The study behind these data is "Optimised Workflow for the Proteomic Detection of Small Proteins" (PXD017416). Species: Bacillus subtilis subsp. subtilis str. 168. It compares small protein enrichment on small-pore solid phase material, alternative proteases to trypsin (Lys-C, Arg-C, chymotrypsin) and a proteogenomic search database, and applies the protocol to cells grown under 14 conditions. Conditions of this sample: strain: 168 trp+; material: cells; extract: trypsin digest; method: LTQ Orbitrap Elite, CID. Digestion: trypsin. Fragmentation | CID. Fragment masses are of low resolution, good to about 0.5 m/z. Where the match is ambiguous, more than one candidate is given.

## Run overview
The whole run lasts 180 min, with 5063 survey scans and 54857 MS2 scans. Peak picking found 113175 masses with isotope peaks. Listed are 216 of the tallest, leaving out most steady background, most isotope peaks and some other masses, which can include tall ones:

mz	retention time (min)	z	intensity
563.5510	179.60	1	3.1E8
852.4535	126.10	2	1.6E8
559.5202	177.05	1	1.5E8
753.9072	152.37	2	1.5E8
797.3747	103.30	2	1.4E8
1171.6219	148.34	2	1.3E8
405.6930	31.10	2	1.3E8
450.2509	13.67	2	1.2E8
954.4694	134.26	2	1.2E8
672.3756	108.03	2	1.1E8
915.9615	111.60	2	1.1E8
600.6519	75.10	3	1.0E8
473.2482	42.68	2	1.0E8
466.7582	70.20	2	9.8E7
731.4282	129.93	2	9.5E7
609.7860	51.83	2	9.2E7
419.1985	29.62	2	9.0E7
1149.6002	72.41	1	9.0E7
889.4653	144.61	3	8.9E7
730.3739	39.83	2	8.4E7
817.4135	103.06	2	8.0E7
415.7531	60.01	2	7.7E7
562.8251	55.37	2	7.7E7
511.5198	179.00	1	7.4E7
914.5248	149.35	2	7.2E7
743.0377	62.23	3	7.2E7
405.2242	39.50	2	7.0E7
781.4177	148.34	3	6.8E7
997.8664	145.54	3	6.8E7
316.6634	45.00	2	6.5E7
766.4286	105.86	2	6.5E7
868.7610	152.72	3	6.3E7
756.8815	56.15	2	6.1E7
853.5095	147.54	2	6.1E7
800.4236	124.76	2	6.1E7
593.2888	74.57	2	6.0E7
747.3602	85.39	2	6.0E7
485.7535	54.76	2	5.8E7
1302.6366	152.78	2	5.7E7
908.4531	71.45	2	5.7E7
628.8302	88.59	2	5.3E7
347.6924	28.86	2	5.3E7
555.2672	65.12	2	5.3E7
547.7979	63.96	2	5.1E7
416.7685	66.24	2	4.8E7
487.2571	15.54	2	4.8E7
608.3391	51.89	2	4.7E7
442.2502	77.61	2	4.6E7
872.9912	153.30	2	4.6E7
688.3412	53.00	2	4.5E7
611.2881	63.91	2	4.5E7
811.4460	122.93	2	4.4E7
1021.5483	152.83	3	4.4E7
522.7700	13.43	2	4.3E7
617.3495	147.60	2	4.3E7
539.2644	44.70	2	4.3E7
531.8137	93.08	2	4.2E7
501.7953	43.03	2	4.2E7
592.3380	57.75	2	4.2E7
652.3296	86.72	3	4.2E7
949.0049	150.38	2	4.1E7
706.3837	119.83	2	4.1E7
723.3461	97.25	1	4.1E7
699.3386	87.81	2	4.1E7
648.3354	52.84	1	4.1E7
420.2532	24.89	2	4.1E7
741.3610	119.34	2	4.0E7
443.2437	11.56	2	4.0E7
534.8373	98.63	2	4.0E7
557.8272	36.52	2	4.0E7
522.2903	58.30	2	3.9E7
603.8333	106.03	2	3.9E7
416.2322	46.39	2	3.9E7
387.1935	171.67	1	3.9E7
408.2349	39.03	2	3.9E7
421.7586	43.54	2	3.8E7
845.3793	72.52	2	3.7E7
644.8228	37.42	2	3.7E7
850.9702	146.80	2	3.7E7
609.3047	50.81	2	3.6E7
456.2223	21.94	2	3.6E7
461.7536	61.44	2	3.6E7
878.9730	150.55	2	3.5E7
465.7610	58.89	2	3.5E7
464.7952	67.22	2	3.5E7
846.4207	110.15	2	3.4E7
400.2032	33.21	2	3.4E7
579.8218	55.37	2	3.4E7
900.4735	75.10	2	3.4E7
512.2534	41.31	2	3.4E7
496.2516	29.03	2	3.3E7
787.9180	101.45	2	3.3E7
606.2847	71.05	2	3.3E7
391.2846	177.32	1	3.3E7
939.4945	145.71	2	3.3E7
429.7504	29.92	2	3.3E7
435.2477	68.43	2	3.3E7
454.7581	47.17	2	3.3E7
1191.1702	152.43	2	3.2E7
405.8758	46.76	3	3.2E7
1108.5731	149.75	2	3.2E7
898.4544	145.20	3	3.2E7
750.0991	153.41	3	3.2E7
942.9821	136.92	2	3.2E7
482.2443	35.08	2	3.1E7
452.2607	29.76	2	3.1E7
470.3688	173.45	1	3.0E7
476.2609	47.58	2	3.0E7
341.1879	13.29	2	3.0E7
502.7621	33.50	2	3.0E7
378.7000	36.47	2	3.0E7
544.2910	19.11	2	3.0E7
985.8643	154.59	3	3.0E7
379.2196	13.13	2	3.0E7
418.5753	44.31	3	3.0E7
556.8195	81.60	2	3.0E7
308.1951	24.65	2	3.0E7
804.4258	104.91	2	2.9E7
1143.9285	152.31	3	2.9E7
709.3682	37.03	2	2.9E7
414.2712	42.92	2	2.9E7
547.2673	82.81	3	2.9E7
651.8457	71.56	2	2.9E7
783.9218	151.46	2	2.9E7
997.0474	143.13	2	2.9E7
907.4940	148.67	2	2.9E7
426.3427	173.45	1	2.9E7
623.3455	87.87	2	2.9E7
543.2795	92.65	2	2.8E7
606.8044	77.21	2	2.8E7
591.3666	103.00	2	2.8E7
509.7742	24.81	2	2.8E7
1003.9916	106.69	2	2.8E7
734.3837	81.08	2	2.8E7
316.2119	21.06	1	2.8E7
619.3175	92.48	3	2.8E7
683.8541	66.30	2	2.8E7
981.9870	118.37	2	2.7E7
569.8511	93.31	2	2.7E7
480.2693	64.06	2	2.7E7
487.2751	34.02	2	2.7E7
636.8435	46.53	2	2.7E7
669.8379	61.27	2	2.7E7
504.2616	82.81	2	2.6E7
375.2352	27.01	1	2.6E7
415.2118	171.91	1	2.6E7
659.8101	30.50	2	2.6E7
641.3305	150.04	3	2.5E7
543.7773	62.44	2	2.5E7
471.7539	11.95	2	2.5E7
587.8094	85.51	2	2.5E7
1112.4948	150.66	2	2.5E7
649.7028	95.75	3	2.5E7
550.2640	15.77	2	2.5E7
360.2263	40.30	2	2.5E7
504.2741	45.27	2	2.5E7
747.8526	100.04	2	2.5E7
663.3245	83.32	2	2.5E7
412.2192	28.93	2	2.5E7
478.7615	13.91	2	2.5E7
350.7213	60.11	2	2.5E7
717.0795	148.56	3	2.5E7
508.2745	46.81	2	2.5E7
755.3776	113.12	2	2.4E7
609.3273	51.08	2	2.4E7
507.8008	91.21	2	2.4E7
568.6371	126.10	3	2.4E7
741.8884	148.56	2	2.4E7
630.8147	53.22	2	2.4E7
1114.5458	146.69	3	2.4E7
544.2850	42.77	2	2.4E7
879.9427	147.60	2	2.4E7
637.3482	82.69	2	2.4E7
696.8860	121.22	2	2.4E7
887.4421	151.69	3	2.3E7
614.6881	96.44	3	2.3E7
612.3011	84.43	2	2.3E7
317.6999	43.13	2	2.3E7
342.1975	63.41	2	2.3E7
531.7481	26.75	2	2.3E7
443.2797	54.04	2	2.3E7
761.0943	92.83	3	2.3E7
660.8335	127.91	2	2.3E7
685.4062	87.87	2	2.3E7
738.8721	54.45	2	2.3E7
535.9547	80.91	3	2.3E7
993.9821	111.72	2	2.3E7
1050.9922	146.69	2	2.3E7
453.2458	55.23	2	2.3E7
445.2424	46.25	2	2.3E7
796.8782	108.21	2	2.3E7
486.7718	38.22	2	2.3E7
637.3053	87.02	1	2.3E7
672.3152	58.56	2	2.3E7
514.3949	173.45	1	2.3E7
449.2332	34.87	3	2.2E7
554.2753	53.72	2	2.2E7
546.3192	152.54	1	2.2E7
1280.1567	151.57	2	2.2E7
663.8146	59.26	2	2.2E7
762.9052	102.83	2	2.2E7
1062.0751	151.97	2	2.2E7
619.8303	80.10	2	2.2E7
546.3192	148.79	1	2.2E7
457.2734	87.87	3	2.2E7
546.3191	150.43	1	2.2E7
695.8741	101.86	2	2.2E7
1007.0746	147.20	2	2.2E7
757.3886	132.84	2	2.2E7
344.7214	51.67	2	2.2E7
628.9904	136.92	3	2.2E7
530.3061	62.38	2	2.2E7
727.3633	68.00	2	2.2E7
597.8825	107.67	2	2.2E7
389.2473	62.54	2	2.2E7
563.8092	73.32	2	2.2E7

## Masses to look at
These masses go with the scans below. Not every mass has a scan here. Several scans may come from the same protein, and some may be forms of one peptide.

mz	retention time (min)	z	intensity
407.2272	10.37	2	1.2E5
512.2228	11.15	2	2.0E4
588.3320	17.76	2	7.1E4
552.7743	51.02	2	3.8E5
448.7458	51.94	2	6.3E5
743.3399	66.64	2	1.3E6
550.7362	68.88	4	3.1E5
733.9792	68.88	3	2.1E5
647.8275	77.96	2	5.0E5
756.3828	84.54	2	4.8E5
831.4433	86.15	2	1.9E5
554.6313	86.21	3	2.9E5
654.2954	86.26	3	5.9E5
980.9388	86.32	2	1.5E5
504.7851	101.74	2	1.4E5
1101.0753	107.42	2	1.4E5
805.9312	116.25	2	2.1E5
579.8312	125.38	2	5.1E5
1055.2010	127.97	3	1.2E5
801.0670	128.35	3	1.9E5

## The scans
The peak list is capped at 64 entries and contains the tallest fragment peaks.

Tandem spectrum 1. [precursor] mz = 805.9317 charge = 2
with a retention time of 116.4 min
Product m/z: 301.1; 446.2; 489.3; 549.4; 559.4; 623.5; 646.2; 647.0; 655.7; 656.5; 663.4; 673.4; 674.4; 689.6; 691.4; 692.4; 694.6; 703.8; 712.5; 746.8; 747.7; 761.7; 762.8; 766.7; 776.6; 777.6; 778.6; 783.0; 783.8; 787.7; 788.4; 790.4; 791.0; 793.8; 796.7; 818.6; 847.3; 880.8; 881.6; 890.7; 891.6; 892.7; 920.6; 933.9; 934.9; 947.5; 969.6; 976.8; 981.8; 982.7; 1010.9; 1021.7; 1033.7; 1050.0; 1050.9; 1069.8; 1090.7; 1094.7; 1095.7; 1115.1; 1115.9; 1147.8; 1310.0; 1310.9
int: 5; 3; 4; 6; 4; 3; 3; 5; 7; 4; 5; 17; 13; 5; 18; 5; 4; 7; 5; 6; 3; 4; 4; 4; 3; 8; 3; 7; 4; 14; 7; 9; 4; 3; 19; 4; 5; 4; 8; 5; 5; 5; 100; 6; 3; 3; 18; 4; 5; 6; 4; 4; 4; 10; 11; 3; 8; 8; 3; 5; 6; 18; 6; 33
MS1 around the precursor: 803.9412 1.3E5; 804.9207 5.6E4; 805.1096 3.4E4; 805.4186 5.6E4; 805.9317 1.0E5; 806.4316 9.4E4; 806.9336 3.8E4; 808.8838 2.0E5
Ranked matches:
1. NSVYGGIPSLFTVTR, strong, 95%
Source protein: Uncharacterized protein YyaK (yyaK, P37513)
Interpreted peaks: 623.5 -> y5, 920.6 -> y8, 1033.7 -> y9, 1090.7 -> y10, 1147.8 -> y11, 1310.9 -> y12, 691.4 -> b7, 788.4 -> b8, 446.2 -> b4-H2O, 673.4 -> b7-H2O, 663.4 -> a7, 796.7 -> precursor-H2O++, 692.4 -> b7 M+1

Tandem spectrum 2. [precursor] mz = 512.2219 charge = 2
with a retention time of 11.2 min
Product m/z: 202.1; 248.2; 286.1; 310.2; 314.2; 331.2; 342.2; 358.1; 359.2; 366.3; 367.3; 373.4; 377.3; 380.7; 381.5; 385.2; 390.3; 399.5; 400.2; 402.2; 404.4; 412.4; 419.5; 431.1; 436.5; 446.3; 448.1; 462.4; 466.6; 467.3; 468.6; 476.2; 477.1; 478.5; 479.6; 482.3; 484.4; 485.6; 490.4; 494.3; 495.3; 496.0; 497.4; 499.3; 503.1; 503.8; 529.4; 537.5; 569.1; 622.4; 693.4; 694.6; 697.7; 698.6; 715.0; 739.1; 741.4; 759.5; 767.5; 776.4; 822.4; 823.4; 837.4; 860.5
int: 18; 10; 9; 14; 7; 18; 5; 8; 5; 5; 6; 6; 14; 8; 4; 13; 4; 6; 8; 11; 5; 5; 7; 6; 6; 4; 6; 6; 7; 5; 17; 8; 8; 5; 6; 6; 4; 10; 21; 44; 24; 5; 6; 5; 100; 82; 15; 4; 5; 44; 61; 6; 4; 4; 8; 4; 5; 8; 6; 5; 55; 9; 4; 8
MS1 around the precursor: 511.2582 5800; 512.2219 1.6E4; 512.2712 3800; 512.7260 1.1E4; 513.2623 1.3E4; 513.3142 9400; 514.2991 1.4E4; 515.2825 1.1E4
Ranked matches:
1. SNEANMETK, very strong, 99%
Source protein: Methyl-accepting chemotaxis protein McpC (mcpC, P54576)
Interpreted peaks: 248.2 -> y2, 377.3 -> y3, 622.4 -> y5, 693.4 -> y6, 822.4 -> y7, 202.1 -> b2, 331.2 -> b3, 402.2 -> b4, 776.4 -> b7, 314.2 -> b3-NH3, 385.2 -> b4-NH3, 499.3 -> b5-NH3, 503.1 -> precursor-H2O++, 694.6 -> y6 M+1, 823.4 -> y7 M+1

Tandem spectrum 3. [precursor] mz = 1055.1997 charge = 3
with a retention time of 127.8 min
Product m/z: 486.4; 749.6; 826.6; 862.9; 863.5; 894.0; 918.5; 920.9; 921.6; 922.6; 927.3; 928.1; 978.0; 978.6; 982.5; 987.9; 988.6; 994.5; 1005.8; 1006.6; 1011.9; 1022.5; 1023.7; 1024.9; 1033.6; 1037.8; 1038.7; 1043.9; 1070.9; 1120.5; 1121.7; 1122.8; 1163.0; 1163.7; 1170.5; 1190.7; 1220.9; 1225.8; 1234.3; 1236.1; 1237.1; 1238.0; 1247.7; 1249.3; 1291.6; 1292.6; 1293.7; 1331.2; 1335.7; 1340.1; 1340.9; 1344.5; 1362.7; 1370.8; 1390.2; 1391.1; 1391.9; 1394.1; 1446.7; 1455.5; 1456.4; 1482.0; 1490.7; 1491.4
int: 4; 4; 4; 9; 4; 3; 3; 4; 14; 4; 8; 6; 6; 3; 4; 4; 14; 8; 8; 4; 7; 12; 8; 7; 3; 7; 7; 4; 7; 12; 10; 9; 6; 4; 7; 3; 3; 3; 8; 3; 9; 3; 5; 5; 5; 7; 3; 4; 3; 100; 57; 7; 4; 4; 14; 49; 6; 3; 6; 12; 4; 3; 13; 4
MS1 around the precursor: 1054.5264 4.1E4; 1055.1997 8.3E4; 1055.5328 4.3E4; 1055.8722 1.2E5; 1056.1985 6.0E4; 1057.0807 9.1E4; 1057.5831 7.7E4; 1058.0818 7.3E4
Ranked matches:
1. LAAETPDQVVWTEPYKDVVTGDMIVTASK, very strong, 99%
Source protein: Methyl-accepting chemotaxis protein McpC (mcpC, P54576)
Interpreted peaks: 749.6 -> y7, 921.6 -> y9, 1022.5 -> y10, 1220.9 -> y12, 1335.7 -> y13, 862.9 -> y16++, 1070.9 -> y19++, 1120.5 -> y20++, 1340.1 -> y24++, 1390.2 -> y25++, 1490.7 -> y27++, 486.4 -> b5, 826.6 -> b8, 927.3 -> y17++ or y25+++, 922.6 -> y9 M+1, 1023.7 -> y10 M+1

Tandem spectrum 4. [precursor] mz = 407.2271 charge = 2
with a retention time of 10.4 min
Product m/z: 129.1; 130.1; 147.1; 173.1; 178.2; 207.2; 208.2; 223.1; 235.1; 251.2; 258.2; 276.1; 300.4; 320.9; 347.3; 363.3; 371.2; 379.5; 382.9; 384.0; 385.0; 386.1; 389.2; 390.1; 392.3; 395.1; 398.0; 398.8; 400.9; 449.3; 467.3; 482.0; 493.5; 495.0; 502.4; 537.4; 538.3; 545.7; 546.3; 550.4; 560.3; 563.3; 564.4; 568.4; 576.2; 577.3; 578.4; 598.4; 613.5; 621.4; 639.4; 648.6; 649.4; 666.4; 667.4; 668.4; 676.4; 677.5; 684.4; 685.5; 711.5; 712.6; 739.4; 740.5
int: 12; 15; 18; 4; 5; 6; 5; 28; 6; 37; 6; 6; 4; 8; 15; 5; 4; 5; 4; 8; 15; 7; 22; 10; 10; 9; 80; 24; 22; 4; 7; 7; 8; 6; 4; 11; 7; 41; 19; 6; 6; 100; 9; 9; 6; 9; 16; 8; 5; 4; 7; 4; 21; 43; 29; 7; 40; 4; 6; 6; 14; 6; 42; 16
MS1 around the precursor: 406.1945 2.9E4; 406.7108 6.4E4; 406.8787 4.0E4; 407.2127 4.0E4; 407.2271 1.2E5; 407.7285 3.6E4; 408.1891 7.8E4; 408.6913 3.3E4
Ranked matches:
1. HISETVK, very strong, 99%
Source protein: Methyl-accepting chemotaxis protein McpC (mcpC, P54576) (or a close relative)
Interpreted peaks: 147.1 -> y1, 347.3 -> y3, 563.3 -> y5, 676.4 -> y6, 251.2 -> b2, 467.3 -> b4, 568.4 -> b5, 667.4 -> b6, 129.1 -> y1-H2O, 130.1 -> y1-NH3, 546.3 -> y5-NH3, 449.3 -> b4-H2O, 550.4 -> b5-H2O, 649.4 -> b6-H2O, 223.1 -> a2, 639.4 -> a6, 398.0 -> precursor-H2O++, 564.4 -> y5 M+1, 668.4 -> b6 M+1, 677.5 -> y6 M+1

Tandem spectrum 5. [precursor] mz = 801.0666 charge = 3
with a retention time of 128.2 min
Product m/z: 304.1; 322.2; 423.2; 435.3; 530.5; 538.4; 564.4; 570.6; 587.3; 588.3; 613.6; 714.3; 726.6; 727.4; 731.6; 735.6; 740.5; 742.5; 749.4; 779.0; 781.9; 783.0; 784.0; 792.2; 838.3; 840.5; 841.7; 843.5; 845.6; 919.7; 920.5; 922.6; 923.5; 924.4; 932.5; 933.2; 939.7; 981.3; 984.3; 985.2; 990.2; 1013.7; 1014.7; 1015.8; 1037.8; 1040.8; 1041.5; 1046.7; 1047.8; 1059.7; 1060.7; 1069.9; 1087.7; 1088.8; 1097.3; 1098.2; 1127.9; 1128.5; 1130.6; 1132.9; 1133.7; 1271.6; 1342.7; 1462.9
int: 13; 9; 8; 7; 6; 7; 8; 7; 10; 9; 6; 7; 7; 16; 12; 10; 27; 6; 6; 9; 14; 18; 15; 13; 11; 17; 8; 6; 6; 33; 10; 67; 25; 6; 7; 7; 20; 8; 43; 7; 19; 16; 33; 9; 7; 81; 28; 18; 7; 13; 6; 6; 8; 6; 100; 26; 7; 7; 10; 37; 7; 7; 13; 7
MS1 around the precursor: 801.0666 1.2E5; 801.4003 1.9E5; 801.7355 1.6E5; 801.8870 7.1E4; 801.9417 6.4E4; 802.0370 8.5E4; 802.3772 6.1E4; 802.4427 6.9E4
Ranked matches:
1. HAILEYLVNSMAHPTADDIYK, very strong, 99%
Source protein: Peroxide operon regulator (perR, P71086)
Interpreted peaks: 423.2 -> y3, 538.4 -> y4, 922.6 -> y8, 1059.7 -> y9, 530.5 -> y9++, 1130.6 -> y10, 781.9 -> y14++, 838.3 -> y15++, 919.7 -> y16++, 984.3 -> y17++, 1040.8 -> y18++, 1097.3 -> y19++, 1132.9 -> y20++, 322.2 -> b3, 435.3 -> b4, 564.4 -> b5, 727.4 -> b6, 840.5 -> b7, 939.7 -> b8, 1271.6 -> b11, 1342.7 -> b12, 740.5 -> b13++, 932.5 -> b17++, 990.2 -> b18++, 1046.7 -> b19++, 1041.5 -> y9-H2O, 841.7 -> b7 M+1, 923.5 -> y8 M+1, 1060.7 -> y9 M+1

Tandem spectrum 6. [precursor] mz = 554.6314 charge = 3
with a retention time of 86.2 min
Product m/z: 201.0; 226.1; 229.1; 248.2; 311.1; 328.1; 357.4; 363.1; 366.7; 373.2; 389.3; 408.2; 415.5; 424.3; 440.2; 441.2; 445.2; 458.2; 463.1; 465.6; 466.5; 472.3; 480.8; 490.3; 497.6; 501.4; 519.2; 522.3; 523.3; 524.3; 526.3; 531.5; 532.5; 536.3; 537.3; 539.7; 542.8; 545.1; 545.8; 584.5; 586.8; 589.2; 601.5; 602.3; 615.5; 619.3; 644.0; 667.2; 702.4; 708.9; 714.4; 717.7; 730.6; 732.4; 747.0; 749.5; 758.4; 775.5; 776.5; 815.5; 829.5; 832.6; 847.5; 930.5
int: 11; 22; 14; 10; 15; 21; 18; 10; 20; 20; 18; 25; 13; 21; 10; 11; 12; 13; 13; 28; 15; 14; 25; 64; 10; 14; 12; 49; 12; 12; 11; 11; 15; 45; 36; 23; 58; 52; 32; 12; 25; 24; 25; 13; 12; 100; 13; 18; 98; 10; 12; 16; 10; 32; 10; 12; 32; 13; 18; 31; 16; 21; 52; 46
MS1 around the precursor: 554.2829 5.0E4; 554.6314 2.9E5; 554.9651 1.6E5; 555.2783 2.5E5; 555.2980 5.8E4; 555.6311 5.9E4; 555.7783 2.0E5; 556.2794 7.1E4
Ranked matches:
1. KVETMLLDLENQTK, very strong, 99%
Source protein: Methyl-accepting chemotaxis protein McpC (mcpC, P54576)
Interpreted peaks: 248.2 -> y2, 490.3 -> y4, 619.3 -> y5, 732.4 -> y6, 366.7 -> y6++, 847.5 -> y7, 424.3 -> y7++, 480.8 -> y8++, 458.2 -> b4, 589.2 -> b5, 702.4 -> b6, 815.5 -> b7, 408.2 -> b7++, 930.5 -> b8, 522.3 -> b9++, 586.8 -> b10++, 644.0 -> b11++, 758.4 -> b13++, 714.4 -> y6-H2O, 440.2 -> b4-H2O, 441.2 -> b4-NH3

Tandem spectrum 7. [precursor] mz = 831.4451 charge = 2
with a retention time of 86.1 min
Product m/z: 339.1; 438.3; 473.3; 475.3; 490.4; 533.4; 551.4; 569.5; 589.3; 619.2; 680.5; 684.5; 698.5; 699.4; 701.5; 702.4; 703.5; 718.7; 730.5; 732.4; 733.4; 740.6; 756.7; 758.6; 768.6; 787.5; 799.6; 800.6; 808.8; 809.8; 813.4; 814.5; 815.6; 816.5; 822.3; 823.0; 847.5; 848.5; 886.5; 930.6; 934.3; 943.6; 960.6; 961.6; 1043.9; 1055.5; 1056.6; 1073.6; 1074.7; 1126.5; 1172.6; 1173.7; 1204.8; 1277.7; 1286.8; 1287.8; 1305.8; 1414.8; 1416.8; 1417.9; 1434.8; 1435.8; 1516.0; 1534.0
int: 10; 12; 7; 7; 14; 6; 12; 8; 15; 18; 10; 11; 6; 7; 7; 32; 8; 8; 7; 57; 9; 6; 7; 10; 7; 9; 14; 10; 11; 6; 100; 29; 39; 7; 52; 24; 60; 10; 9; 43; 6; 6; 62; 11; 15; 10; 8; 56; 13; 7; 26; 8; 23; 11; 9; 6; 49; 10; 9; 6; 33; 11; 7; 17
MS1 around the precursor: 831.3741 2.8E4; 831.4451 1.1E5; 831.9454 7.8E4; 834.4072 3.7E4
Same neutral mass as scan 6, in a different charge state and at about the same time. The peaks in common include scan 6's b5, b6, b7, b8, y4, y6 and y7.
Ranked matches:
1. KVETMLLDLENQTK, very strong, 99%
Source protein: Methyl-accepting chemotaxis protein McpC (mcpC, P54576)
Interpreted peaks: 490.4 -> y4, 732.4 -> y6, 847.5 -> y7, 960.6 -> y8, 1073.6 -> y9, 1204.8 -> y10, 1305.8 -> y11, 1434.8 -> y12, 1534.0 -> y13, 589.3 -> b5, 702.4 -> b6, 815.6 -> b7, 930.6 -> b8, 1172.6 -> b10, 1286.8 -> b11, 1414.8 -> b12, 473.3 -> y4-NH3, 943.6 -> y8-NH3, 1416.8 -> y12-H2O, 684.5 -> b6-H2O, 787.5 -> a7, 758.6 -> b13++ or y13-H2O++, 822.3 -> precursor-H2O++, 703.5 -> b6 M+1, 733.4 -> y6 M+1, 816.5 -> b7 M+1, 848.5 -> y7 M+1, 961.6 -> y8 M+1, 1074.7 -> y9 M+1, 1173.7 -> b10 M+1, 1435.8 -> y12 M+1

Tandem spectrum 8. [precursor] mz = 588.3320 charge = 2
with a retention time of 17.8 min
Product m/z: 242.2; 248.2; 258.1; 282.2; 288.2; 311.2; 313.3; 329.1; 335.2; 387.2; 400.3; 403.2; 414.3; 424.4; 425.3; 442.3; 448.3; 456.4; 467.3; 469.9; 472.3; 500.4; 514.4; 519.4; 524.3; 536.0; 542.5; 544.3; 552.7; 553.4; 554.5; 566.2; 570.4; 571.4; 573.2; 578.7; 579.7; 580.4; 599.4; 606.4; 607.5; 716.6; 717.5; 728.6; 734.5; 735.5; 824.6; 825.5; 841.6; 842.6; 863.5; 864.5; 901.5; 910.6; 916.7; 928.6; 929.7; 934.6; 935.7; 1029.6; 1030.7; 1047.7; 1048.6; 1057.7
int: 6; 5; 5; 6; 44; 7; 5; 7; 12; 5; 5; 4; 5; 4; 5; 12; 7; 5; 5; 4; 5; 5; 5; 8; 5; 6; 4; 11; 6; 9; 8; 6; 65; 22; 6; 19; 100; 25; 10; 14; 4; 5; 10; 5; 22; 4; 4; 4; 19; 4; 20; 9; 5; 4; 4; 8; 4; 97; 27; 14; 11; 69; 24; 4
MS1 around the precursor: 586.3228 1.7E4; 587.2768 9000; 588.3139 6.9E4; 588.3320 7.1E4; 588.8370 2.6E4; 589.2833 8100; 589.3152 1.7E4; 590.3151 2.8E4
Ranked matches:
1. KLAEQSALSTK, strong, 90%
Source protein: Methyl-accepting chemotaxis protein McpC (mcpC, P54576)
Interpreted peaks: 248.2 -> y2, 335.2 -> y3, 448.3 -> y4, 519.4 -> y5, 606.4 -> y6, 734.5 -> y7, 863.5 -> y8, 934.6 -> y9, 1047.7 -> y10, 242.2 -> b2, 313.3 -> b3, 442.3 -> b4, 570.4 -> b5, 728.6 -> b7, 841.6 -> b8, 928.6 -> b9, 1029.6 -> b10, 716.6 -> y7-H2O, 717.5 -> y7-NH3, 424.4 -> b4-H2O, 425.3 -> b4-NH3, 553.4 -> b5-NH3, 824.6 -> b8-NH3, 910.6 -> b9-H2O, 414.3 -> a4, 579.7 -> precursor-H2O++, 571.4 -> b5 M+1, 607.5 -> y6 M+1, 735.5 -> y7 M+1, 842.6 -> b8 M+1, 864.5 -> y8 M+1, 929.7 -> b9 M+1, 935.7 -> y9 M+1, 1030.7 -> b10 M+1, 1048.6 -> y10 M+1

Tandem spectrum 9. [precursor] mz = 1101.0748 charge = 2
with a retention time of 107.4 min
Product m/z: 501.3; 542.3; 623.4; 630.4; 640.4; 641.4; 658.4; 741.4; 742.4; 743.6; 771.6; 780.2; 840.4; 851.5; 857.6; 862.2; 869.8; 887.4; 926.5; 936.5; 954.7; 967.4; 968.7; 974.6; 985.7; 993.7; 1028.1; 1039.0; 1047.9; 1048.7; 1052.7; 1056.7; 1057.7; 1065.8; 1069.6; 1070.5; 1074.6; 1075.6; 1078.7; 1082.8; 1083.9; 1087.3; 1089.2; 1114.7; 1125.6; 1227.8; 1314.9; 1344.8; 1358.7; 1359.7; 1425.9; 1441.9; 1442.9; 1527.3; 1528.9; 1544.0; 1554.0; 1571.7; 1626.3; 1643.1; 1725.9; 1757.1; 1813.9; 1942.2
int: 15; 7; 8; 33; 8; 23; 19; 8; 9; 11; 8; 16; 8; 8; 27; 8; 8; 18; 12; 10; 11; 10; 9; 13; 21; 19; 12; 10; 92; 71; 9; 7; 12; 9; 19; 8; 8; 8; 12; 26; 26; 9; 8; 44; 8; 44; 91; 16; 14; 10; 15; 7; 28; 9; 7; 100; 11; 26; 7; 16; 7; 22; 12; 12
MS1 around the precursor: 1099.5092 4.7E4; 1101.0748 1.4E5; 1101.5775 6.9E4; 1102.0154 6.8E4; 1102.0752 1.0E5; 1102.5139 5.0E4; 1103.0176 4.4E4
Ranked matches:
1. NTTQNVTQSLEQNIELQLK, very strong, 99%
Source protein: Methyl-accepting chemotaxis protein McpC (mcpC, P54576)
Interpreted peaks: 501.3 -> y4, 630.4 -> y5, 743.6 -> y6, 857.6 -> y7, 985.7 -> y8, 1114.7 -> y9, 1227.8 -> y10, 1314.9 -> y11, 1442.9 -> y12, 1544.0 -> y13, 1643.1 -> y14, 1757.1 -> y15, 993.7 -> y17++, 658.4 -> b6, 887.4 -> b8, 974.6 -> b9, 1344.8 -> b12, 1571.7 -> b14, 1813.9 -> b16, 1942.2 -> b17, 968.7 -> y8-NH3, 1425.9 -> y12-NH3, 542.3 -> b5-NH3, 640.4 -> b6-H2O, 641.4 -> b6-NH3, 741.4 -> b7-H2O, 742.4 -> b7-NH3, 1069.6 -> b10-H2O, 1441.9 -> b13-NH3, 1554.0 -> b14-H2O, 1070.5 -> b10-H2O M+1

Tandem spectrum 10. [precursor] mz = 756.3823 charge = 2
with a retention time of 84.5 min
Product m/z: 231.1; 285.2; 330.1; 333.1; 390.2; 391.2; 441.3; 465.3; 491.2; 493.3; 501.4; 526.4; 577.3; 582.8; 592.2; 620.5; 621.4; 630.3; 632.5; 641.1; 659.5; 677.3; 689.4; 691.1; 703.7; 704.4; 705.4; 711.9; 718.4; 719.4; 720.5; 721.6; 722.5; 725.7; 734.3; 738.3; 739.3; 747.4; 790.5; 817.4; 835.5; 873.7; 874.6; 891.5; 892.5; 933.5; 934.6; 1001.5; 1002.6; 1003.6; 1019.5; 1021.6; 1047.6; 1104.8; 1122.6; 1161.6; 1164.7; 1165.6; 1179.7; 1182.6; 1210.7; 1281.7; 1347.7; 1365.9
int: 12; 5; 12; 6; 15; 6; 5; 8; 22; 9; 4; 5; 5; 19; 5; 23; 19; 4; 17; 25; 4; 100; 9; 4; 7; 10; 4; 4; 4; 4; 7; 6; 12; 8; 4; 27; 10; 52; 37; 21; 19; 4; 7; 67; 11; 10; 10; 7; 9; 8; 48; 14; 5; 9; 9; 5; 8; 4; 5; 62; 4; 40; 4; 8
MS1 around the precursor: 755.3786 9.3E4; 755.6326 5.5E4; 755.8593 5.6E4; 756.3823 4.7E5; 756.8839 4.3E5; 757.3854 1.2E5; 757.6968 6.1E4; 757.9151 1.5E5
Ranked matches:
1. MVVYQTIGETGWK, very strong, 99%
Source protein: Methyl-accepting chemotaxis protein McpC (mcpC, P54576)
Interpreted peaks: 333.1 -> y2, 390.2 -> y3, 491.2 -> y4, 620.5 -> y5, 677.3 -> y6, 790.5 -> y7, 891.5 -> y8, 1019.5 -> y9, 1182.6 -> y10, 1281.7 -> y11, 691.1 -> y12++, 231.1 -> b2, 330.1 -> b3, 493.3 -> b4, 621.4 -> b5, 722.5 -> b6, 835.5 -> b7, 892.5 -> b8, 1021.6 -> b9, 1122.6 -> b10, 1179.7 -> b11, 659.5 -> y6-H2O, 1001.5 -> y9-H2O, 1002.6 -> y9-NH3, 501.4 -> y9-H2O++, 582.8 -> y10-H2O++, 632.5 -> y11-H2O++, 704.4 -> b6-H2O, 1161.6 -> b11-H2O, 1347.7 -> b12-H2O, 465.3 -> a4, 747.4 -> precursor-H2O++

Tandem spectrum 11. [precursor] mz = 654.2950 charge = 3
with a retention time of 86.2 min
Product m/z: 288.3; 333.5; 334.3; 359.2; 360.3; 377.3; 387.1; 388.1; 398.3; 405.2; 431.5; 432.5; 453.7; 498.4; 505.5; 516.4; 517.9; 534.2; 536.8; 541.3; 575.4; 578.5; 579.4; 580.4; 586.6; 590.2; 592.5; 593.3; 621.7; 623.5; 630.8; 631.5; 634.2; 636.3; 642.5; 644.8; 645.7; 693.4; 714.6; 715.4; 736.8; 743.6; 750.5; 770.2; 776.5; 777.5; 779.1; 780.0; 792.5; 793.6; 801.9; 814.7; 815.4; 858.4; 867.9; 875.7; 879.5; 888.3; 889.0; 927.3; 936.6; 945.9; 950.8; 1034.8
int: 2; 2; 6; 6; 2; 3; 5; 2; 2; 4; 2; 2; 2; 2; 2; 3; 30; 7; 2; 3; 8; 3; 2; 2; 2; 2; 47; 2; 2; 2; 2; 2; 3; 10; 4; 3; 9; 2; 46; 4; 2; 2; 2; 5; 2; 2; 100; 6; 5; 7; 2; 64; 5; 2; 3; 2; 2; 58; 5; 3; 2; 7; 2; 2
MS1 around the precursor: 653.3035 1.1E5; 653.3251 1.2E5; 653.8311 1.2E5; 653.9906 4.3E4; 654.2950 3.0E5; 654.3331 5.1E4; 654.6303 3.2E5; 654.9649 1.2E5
Ranked matches:
1. ADFAEDYDPTSRPWYK, strong, 90%
Source protein: Methyl-accepting chemotaxis protein McpC (mcpC, P54576)
Interpreted peaks: 517.9 -> y8++, 714.6 -> y11++, 779.1 -> y12++, 814.7 -> y13++, 888.3 -> y14++, 592.5 -> y14+++, 334.3 -> b3, 405.2 -> b4, 534.2 -> b5, 927.3 -> b8, 387.1 -> b4-H2O, 516.4 -> b5-H2O, 575.4 -> y9++ or y4-H2O, 388.1 -> b4-H2O M+1

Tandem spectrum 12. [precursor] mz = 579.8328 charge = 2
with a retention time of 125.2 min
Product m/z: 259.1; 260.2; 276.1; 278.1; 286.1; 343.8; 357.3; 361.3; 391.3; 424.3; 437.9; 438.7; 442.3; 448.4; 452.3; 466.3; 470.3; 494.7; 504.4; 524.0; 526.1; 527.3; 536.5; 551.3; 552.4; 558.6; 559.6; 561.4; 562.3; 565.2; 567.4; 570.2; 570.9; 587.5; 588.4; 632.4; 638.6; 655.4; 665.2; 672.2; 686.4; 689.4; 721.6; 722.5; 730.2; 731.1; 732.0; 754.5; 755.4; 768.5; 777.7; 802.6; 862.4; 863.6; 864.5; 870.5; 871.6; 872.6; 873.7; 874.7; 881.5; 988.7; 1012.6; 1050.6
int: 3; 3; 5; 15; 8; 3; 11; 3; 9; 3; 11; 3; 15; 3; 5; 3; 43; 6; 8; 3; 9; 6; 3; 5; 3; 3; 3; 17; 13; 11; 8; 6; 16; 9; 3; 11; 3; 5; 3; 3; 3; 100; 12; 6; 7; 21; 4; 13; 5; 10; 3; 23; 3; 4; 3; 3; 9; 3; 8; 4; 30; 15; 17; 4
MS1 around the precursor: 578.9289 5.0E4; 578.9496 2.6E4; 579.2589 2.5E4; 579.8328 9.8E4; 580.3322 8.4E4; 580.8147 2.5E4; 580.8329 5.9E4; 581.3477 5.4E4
Ranked matches:
1. GLDALGQLLMK, very strong, 99%
Source protein: Methyl-accepting chemotaxis protein McpC (mcpC, P54576)
Interpreted peaks: 278.1 -> y2, 391.3 -> y3, 504.4 -> y4, 632.4 -> y5, 689.4 -> y6, 802.6 -> y7, 873.7 -> y8, 988.7 -> y9, 551.3 -> y10++, 286.1 -> b3, 357.3 -> b4, 470.3 -> b5, 527.3 -> b6, 655.4 -> b7, 768.5 -> b8, 881.5 -> b9, 1012.6 -> b10, 452.3 -> b5-H2O, 863.6 -> b9-H2O, 442.3 -> a5, 570.9 -> precursor-H2O++, 874.7 -> y8 M+1

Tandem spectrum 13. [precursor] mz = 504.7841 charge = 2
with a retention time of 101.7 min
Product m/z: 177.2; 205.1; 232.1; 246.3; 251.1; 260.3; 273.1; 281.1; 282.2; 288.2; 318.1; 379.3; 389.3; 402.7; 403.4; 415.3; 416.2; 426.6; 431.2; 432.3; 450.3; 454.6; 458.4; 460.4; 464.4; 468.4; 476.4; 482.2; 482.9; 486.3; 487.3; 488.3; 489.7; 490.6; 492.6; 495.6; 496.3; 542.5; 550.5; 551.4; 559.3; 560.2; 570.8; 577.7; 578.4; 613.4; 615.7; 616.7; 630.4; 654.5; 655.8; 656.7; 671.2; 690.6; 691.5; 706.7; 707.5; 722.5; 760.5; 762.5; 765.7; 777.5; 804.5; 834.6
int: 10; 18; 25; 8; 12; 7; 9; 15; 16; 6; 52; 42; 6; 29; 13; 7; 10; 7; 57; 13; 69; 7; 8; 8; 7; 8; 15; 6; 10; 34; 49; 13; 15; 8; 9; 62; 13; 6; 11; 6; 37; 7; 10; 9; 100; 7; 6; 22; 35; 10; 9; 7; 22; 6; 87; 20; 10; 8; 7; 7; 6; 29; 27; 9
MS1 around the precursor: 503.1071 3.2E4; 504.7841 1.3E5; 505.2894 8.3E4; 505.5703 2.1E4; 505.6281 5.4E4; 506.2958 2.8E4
Ranked matches:
1. GFLLQAFGR, very strong, 99%
Source protein: Uncharacterized protein YyaK (yyaK, P37513)
Interpreted peaks: 232.1 -> y2, 379.3 -> y3, 450.3 -> y4, 578.4 -> y5, 691.5 -> y6, 804.5 -> y7, 476.4 -> y8++, 205.1 -> b2, 318.1 -> b3, 431.2 -> b4, 559.3 -> b5, 630.4 -> b6, 777.5 -> b7, 834.6 -> b8, 542.5 -> b5-NH3, 613.4 -> b6-NH3, 760.5 -> b7-NH3, 177.2 -> a2, 495.6 -> precursor-H2O++, 432.3 -> b4 M+1, 560.2 -> b5 M+1

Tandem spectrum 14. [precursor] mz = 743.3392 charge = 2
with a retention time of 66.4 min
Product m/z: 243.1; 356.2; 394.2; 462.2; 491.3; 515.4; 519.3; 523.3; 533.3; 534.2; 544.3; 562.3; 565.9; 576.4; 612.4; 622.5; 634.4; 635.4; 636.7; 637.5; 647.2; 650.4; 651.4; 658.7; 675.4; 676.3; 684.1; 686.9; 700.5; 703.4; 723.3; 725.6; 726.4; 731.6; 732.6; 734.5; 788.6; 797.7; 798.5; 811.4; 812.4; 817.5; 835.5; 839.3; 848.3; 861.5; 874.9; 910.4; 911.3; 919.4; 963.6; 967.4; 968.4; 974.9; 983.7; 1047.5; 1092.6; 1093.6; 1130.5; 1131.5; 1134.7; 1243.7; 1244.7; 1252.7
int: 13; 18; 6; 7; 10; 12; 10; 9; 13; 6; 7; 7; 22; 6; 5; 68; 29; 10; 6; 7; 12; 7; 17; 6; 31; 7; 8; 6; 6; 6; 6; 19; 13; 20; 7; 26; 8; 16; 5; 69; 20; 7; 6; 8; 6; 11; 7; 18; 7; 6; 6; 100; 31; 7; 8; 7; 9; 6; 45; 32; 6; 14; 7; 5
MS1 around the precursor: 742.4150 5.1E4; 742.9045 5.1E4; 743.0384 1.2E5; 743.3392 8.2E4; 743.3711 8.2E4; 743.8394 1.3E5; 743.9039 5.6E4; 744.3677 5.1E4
Ranked matches:
1. LEIYGVC(+57.02)QEC(+57.02)SK, very strong, 99%
Source protein: Peroxide operon regulator (perR, P71086)
Interpreted peaks: 394.2 -> y3, 523.3 -> y4, 651.4 -> y5, 811.4 -> y6, 910.4 -> y7, 967.4 -> y8, 1130.5 -> y9, 565.9 -> y9++, 1243.7 -> y10, 622.5 -> y10++, 686.9 -> y11++, 243.1 -> b2, 356.2 -> b3, 519.3 -> b4, 576.4 -> b5, 675.4 -> b6, 835.5 -> b7, 963.6 -> b8, 1092.6 -> b9, 1252.7 -> b10, 634.4 -> y5-NH3, 817.5 -> b7-H2O, 491.3 -> a4, 734.5 -> precursor-H2O++, 635.4 -> y5-NH3 M+1, 676.3 -> b6 M+1, 812.4 -> y6 M+1, 911.3 -> y7 M+1, 968.4 -> y8 M+1, 1093.6 -> b9 M+1, 1131.5 -> y9 M+1, 1244.7 -> y10 M+1

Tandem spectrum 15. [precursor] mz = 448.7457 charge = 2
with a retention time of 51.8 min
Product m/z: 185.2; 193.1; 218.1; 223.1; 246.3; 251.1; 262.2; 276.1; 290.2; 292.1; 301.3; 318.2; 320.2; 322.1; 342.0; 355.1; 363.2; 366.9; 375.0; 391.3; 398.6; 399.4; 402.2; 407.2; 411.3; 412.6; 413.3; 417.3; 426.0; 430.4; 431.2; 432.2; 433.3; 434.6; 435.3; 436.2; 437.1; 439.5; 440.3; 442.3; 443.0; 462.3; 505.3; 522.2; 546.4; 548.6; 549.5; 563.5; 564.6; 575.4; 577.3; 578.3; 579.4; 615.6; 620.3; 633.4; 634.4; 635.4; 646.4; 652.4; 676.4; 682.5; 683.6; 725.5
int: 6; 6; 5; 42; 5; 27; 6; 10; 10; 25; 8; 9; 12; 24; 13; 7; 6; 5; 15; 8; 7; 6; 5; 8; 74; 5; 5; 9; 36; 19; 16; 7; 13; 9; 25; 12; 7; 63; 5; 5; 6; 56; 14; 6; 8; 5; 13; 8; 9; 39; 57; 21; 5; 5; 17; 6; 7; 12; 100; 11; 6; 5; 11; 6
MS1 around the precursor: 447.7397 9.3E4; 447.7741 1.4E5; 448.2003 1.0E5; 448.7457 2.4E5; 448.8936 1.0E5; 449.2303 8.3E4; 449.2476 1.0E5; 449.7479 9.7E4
Ranked matches:
1. SYAISLSR, very strong, 99%
Source protein: Methyl-accepting chemotaxis protein McpC (mcpC, P54576)
Interpreted peaks: 262.2 -> y2, 462.3 -> y4, 575.4 -> y5, 646.4 -> y6, 251.1 -> b2, 322.1 -> b3, 435.3 -> b4, 522.2 -> b5, 635.4 -> b6, 223.1 -> a2, 407.2 -> a4, 439.5 -> precursor-H2O++

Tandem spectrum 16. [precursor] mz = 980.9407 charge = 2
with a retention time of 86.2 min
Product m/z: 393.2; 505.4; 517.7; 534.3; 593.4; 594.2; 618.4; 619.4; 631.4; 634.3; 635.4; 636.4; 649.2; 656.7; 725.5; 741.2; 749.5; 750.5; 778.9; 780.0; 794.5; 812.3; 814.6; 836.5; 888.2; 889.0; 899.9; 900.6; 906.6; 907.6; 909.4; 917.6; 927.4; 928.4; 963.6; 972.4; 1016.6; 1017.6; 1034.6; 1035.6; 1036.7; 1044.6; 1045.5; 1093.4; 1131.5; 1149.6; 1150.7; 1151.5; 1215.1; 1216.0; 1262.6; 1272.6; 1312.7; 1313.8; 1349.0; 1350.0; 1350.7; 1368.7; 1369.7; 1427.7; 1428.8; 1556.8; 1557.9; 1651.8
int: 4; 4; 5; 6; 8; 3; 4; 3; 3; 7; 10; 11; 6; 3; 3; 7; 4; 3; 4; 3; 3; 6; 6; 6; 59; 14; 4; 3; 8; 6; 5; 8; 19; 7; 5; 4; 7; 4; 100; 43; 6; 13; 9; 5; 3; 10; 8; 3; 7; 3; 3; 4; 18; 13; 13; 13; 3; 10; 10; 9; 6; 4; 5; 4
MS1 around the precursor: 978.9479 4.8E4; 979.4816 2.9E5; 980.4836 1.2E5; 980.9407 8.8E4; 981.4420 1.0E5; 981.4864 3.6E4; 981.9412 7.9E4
Same neutral mass as scan 11, in a different charge state and at about the same time. The peaks in common include that scan's b5, b8, y12++, y13++ and y14++.
Ranked matches:
1. ADFAEDYDPTSRPWYK, very strong, 99%
Source protein: Methyl-accepting chemotaxis protein McpC (mcpC, P54576)
Interpreted peaks: 593.4 -> y4, 749.5 -> y5, 836.5 -> y6, 1034.6 -> y8, 1149.6 -> y9, 1312.7 -> y10, 1427.7 -> y11, 1556.8 -> y12, 778.9 -> y12++, 814.6 -> y13++, 888.2 -> y14++, 534.3 -> b5, 649.2 -> b6, 812.3 -> b7, 927.4 -> b8, 1368.7 -> b12, 1651.8 -> b14, 1016.6 -> y8-H2O, 1131.5 -> y9-H2O, 631.4 -> b6-H2O, 794.5 -> b7-H2O, 909.4 -> b8-H2O, 1350.7 -> b12-H2O, 594.2 -> y4 M+1, 928.4 -> b8 M+1, 1035.6 -> y8 M+1, 1150.7 -> y9 M+1, 1313.8 -> y10 M+1, 1369.7 -> b12 M+1, 1428.8 -> y11 M+1, 1557.9 -> y12 M+1

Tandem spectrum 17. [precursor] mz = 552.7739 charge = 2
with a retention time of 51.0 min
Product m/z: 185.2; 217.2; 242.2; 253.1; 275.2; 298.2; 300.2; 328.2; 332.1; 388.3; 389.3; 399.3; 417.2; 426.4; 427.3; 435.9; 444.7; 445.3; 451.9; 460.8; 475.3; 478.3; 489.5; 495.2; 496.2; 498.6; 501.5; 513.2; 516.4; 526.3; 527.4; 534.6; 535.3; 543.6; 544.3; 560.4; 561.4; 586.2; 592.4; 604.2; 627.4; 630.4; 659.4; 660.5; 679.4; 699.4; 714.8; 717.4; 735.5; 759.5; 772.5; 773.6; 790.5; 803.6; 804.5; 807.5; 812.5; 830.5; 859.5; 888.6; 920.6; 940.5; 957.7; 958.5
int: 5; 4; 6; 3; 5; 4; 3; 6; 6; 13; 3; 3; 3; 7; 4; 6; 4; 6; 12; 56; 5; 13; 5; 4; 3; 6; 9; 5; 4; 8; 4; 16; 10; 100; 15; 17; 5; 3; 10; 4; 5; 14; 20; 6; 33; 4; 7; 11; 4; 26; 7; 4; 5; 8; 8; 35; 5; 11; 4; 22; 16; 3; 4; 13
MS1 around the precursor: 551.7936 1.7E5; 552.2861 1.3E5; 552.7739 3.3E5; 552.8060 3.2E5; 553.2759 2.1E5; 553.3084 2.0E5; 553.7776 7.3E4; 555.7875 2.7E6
Ranked matches:
1. DTEEEILQK, very strong, 99%
Source protein: Chorismate mutase AroH (aroH, P19080)
Interpreted peaks: 275.2 -> y2, 388.3 -> y3, 501.5 -> y4, 630.4 -> y5, 759.5 -> y6, 888.6 -> y7, 217.2 -> b2, 475.3 -> b4, 604.2 -> b5, 717.4 -> b6, 830.5 -> b7, 958.5 -> b8, 328.2 -> b3-H2O, 586.2 -> b5-H2O, 699.4 -> b6-H2O, 812.5 -> b7-H2O, 940.5 -> b8-H2O, 543.6 -> precursor-H2O++, 389.3 -> y3 M+1

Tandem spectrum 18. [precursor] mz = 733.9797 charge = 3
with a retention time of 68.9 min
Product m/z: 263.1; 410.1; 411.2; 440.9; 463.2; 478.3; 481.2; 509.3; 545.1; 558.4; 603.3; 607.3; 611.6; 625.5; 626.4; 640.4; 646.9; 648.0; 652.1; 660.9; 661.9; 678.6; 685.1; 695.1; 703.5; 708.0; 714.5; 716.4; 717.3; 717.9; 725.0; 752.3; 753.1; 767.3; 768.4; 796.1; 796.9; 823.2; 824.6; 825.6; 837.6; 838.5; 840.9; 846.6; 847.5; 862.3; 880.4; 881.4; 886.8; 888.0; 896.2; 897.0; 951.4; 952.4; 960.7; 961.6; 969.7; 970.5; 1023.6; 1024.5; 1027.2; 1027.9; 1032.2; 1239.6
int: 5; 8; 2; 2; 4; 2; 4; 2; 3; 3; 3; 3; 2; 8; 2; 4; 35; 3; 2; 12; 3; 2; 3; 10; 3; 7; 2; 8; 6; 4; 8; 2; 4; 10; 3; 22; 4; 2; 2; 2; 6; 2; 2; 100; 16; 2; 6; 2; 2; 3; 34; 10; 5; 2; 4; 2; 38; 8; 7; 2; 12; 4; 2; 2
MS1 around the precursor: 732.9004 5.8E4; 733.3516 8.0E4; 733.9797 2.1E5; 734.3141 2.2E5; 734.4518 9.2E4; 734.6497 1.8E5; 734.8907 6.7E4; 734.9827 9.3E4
Ranked matches:
1. FDFVTSDHYHAIC(+57.02)ENC(+57.02)GK, very strong, 99%
Source protein: Peroxide operon regulator (perR, P71086)
Interpreted peaks: 478.3 -> y4, 607.3 -> y5, 767.3 -> y6, 880.4 -> y7, 951.4 -> y8, 695.1 -> y11++, 752.3 -> y12++, 796.1 -> y13++, 846.6 -> y14++, 896.2 -> y15++, 969.7 -> y16++, 646.9 -> y16+++, 263.1 -> b2, 410.1 -> b3, 509.3 -> b4, 625.5 -> b10++, 660.9 -> b11++, 481.2 -> a4, 1027.2 -> y17++ or b17++, 411.2 -> b3 M+1, 768.4 -> y6 M+1, 881.4 -> y7 M+1, 952.4 -> y8 M+1

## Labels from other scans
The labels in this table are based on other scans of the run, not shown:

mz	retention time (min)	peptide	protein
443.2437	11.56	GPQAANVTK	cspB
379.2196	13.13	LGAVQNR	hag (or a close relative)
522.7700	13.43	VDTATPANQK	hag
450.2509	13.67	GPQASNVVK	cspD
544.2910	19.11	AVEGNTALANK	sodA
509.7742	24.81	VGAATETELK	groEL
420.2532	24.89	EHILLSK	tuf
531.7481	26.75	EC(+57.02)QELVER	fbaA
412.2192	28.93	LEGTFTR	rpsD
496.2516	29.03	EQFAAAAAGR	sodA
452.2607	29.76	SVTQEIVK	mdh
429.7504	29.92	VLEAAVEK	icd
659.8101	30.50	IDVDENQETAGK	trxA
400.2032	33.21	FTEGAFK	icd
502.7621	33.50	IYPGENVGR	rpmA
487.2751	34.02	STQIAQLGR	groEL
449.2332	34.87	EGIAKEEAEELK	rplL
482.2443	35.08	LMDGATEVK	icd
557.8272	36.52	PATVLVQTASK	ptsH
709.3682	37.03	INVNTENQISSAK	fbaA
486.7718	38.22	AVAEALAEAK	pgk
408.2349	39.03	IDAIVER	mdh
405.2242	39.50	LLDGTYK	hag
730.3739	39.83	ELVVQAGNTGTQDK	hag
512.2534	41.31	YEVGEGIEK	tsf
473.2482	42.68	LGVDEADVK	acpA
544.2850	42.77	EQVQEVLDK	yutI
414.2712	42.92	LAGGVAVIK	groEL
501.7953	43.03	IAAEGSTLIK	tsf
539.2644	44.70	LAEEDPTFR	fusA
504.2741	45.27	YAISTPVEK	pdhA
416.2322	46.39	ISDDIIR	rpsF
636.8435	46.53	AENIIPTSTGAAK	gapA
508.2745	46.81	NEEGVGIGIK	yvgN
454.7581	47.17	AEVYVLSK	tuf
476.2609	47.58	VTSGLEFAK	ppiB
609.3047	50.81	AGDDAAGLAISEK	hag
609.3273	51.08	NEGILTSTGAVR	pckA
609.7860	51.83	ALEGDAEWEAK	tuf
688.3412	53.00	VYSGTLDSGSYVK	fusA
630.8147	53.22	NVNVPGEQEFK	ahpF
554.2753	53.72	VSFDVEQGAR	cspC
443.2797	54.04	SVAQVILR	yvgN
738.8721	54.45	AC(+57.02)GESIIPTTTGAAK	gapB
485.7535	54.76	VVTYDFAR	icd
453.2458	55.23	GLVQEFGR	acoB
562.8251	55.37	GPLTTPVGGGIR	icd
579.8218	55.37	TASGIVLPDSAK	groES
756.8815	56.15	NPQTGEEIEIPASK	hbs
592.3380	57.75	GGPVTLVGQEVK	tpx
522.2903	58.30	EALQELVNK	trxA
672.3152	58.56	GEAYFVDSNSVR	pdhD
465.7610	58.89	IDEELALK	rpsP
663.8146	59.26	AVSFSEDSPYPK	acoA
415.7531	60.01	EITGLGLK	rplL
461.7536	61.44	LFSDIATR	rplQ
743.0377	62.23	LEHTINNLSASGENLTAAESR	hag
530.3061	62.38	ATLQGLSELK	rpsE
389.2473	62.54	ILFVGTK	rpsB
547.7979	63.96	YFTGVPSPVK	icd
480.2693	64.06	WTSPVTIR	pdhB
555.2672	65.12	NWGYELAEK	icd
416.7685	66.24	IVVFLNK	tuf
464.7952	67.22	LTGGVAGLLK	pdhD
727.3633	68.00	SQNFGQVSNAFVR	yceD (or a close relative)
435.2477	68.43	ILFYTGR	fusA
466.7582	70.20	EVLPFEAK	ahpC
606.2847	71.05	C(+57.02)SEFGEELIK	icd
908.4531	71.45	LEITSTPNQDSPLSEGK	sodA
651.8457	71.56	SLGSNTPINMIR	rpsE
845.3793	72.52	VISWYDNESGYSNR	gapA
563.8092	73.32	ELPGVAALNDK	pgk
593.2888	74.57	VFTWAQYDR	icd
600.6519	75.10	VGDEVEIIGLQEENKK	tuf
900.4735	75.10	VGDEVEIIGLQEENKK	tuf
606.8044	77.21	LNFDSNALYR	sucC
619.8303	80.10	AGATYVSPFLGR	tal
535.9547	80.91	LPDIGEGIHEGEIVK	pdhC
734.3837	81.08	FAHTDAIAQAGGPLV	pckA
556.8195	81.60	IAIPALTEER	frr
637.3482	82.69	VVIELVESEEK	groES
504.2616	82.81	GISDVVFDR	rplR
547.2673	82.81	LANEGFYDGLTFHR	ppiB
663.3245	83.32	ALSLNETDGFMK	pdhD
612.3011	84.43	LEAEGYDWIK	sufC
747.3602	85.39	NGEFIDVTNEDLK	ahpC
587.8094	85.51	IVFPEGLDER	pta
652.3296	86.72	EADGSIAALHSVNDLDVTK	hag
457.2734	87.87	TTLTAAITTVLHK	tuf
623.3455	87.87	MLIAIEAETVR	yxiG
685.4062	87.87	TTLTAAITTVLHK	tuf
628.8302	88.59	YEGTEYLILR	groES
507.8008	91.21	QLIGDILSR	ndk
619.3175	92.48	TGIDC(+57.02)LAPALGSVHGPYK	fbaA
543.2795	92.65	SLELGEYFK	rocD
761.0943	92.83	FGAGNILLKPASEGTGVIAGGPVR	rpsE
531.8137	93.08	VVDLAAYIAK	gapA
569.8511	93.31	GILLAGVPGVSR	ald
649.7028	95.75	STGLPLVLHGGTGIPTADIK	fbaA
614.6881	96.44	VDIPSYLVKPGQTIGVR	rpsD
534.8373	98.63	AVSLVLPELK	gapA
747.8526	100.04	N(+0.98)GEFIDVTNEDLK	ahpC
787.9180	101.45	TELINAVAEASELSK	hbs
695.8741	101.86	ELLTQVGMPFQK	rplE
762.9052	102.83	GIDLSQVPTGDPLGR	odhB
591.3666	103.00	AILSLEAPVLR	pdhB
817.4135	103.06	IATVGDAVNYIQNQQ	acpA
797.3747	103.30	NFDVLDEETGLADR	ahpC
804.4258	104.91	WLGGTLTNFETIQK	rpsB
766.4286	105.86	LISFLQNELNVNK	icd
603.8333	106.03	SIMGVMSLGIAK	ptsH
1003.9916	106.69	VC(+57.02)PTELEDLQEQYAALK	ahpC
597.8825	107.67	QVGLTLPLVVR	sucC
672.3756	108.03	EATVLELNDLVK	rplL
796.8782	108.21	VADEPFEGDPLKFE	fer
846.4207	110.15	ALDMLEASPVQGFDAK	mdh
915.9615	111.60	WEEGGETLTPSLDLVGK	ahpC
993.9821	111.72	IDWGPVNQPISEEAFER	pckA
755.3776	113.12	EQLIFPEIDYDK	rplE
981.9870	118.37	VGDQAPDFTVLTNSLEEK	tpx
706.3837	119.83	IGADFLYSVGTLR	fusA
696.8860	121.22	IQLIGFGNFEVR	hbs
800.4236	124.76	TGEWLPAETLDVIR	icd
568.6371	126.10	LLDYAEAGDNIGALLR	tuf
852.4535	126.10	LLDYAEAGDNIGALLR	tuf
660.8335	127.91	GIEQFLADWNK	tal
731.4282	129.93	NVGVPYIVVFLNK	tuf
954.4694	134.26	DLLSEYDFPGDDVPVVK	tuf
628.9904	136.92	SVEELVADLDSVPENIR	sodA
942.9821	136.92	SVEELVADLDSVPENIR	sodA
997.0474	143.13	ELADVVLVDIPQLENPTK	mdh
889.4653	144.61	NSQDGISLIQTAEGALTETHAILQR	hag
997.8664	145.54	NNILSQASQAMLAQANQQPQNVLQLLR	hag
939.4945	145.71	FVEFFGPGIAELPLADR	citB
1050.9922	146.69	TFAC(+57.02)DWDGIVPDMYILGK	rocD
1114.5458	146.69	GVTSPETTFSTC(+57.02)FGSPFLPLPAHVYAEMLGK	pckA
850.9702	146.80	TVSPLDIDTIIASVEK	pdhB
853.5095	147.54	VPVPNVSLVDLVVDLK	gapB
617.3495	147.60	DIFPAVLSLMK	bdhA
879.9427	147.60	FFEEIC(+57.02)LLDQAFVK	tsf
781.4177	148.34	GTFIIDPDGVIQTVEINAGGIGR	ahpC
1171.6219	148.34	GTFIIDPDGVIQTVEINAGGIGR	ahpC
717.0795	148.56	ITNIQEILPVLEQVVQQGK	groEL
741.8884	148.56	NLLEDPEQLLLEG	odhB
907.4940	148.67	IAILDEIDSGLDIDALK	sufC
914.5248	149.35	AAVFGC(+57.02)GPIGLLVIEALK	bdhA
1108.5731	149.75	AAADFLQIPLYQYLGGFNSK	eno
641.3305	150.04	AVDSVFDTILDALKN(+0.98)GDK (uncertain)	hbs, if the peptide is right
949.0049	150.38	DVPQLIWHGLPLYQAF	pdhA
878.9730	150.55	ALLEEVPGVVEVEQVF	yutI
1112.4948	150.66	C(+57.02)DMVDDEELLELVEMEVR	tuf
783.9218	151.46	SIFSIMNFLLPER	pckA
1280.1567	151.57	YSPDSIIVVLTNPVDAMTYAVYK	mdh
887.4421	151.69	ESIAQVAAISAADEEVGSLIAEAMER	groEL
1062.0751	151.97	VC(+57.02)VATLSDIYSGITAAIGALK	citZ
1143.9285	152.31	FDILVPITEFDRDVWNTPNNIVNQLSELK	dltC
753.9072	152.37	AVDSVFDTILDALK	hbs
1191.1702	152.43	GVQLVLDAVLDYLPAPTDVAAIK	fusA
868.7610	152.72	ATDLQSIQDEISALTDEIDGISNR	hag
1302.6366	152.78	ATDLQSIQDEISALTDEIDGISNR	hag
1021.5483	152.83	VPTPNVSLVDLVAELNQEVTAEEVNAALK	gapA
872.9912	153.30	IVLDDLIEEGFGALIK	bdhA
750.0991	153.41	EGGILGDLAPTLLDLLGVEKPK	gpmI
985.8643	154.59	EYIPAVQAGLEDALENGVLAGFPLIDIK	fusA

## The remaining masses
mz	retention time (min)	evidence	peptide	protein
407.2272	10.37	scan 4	HISETVK	mcpC (or a close relative)
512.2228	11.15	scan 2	SNEANMETK	mcpC
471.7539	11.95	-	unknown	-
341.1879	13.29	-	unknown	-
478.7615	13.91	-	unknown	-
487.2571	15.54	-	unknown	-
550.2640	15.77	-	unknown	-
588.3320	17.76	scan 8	KLAEQSALSTK	mcpC
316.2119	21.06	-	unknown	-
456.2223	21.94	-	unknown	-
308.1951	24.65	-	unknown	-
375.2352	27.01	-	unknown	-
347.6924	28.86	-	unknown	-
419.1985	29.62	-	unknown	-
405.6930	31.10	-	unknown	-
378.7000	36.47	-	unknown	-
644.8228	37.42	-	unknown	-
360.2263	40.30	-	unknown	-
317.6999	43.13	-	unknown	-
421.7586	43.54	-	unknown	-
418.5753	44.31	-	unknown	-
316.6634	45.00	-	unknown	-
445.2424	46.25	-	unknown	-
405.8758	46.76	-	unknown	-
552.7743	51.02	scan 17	DTEEEILQK	aroH
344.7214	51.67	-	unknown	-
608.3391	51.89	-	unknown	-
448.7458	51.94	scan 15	SYAISLSR	mcpC
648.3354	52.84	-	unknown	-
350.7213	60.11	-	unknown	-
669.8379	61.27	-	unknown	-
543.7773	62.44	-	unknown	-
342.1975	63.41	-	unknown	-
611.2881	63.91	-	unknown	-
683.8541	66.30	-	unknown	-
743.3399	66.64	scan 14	LEIYGVC(+57.02)QEC(+57.02)SK	perR
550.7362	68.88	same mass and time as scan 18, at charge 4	FDFVTSDHYHAIC(+57.02)ENC(+57.02)GK	perR
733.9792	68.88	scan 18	FDFVTSDHYHAIC(+57.02)ENC(+57.02)GK	perR
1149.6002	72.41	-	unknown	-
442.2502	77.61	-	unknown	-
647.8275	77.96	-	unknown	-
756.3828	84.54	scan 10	MVVYQTIGETGWK	mcpC
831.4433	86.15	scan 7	KVETMLLDLENQTK	mcpC
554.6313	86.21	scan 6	KVETMLLDLENQTK	mcpC
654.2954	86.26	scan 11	ADFAEDYDPTSRPWYK	mcpC
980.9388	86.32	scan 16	ADFAEDYDPTSRPWYK	mcpC
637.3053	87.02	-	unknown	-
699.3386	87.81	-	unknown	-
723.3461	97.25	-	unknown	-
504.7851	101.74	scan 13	GFLLQAFGR	yyaK
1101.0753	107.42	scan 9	NTTQNVTQSLEQNIELQLK	mcpC
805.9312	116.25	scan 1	NSVYGGIPSLFTVTR	yyaK
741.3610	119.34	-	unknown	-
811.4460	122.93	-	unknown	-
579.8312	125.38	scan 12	GLDALGQLLMK	mcpC
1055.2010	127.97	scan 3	LAAETPDQVVWTEPYKDVVTGDMIVTASK	mcpC
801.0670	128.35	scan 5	HAILEYLVNSMAHPTADDIYK	perR
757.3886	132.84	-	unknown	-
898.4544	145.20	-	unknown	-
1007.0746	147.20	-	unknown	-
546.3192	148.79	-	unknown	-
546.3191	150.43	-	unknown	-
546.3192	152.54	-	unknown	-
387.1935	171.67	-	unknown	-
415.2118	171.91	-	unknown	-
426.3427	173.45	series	probably an ethoxylated polymer, in a series with steps of C2H4O	-
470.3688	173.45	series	probably an ethoxylated polymer, in a series with steps of C2H4O	-
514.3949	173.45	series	probably an ethoxylated polymer, in a series with steps of C2H4O	-
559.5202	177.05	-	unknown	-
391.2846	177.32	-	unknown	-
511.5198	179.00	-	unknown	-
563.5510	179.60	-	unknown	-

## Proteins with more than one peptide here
- Scans 1 and 13: 2 peptides of Uncharacterized protein YyaK (yyaK, P37513). These scans cover residues 166-174 and 250-264 of its 299 residues.
- Scans 2, 3, 4, 6, 7, 8, 9, 10, 11, 12, 15 and 16: 10 peptides of Methyl-accepting chemotaxis protein McpC (mcpC, P54576). These scans cover residues 42-68, 122-166, 245-257, 436-469 and 515-532 of its 655 residues. 1 of the peptides could also come from a close relative.
- Scans 5, 14 and 18: 3 peptides of Peroxide operon regulator (perR, P71086). These scans cover residues 25-45, 84-101 and 130-141 of its 145 residues.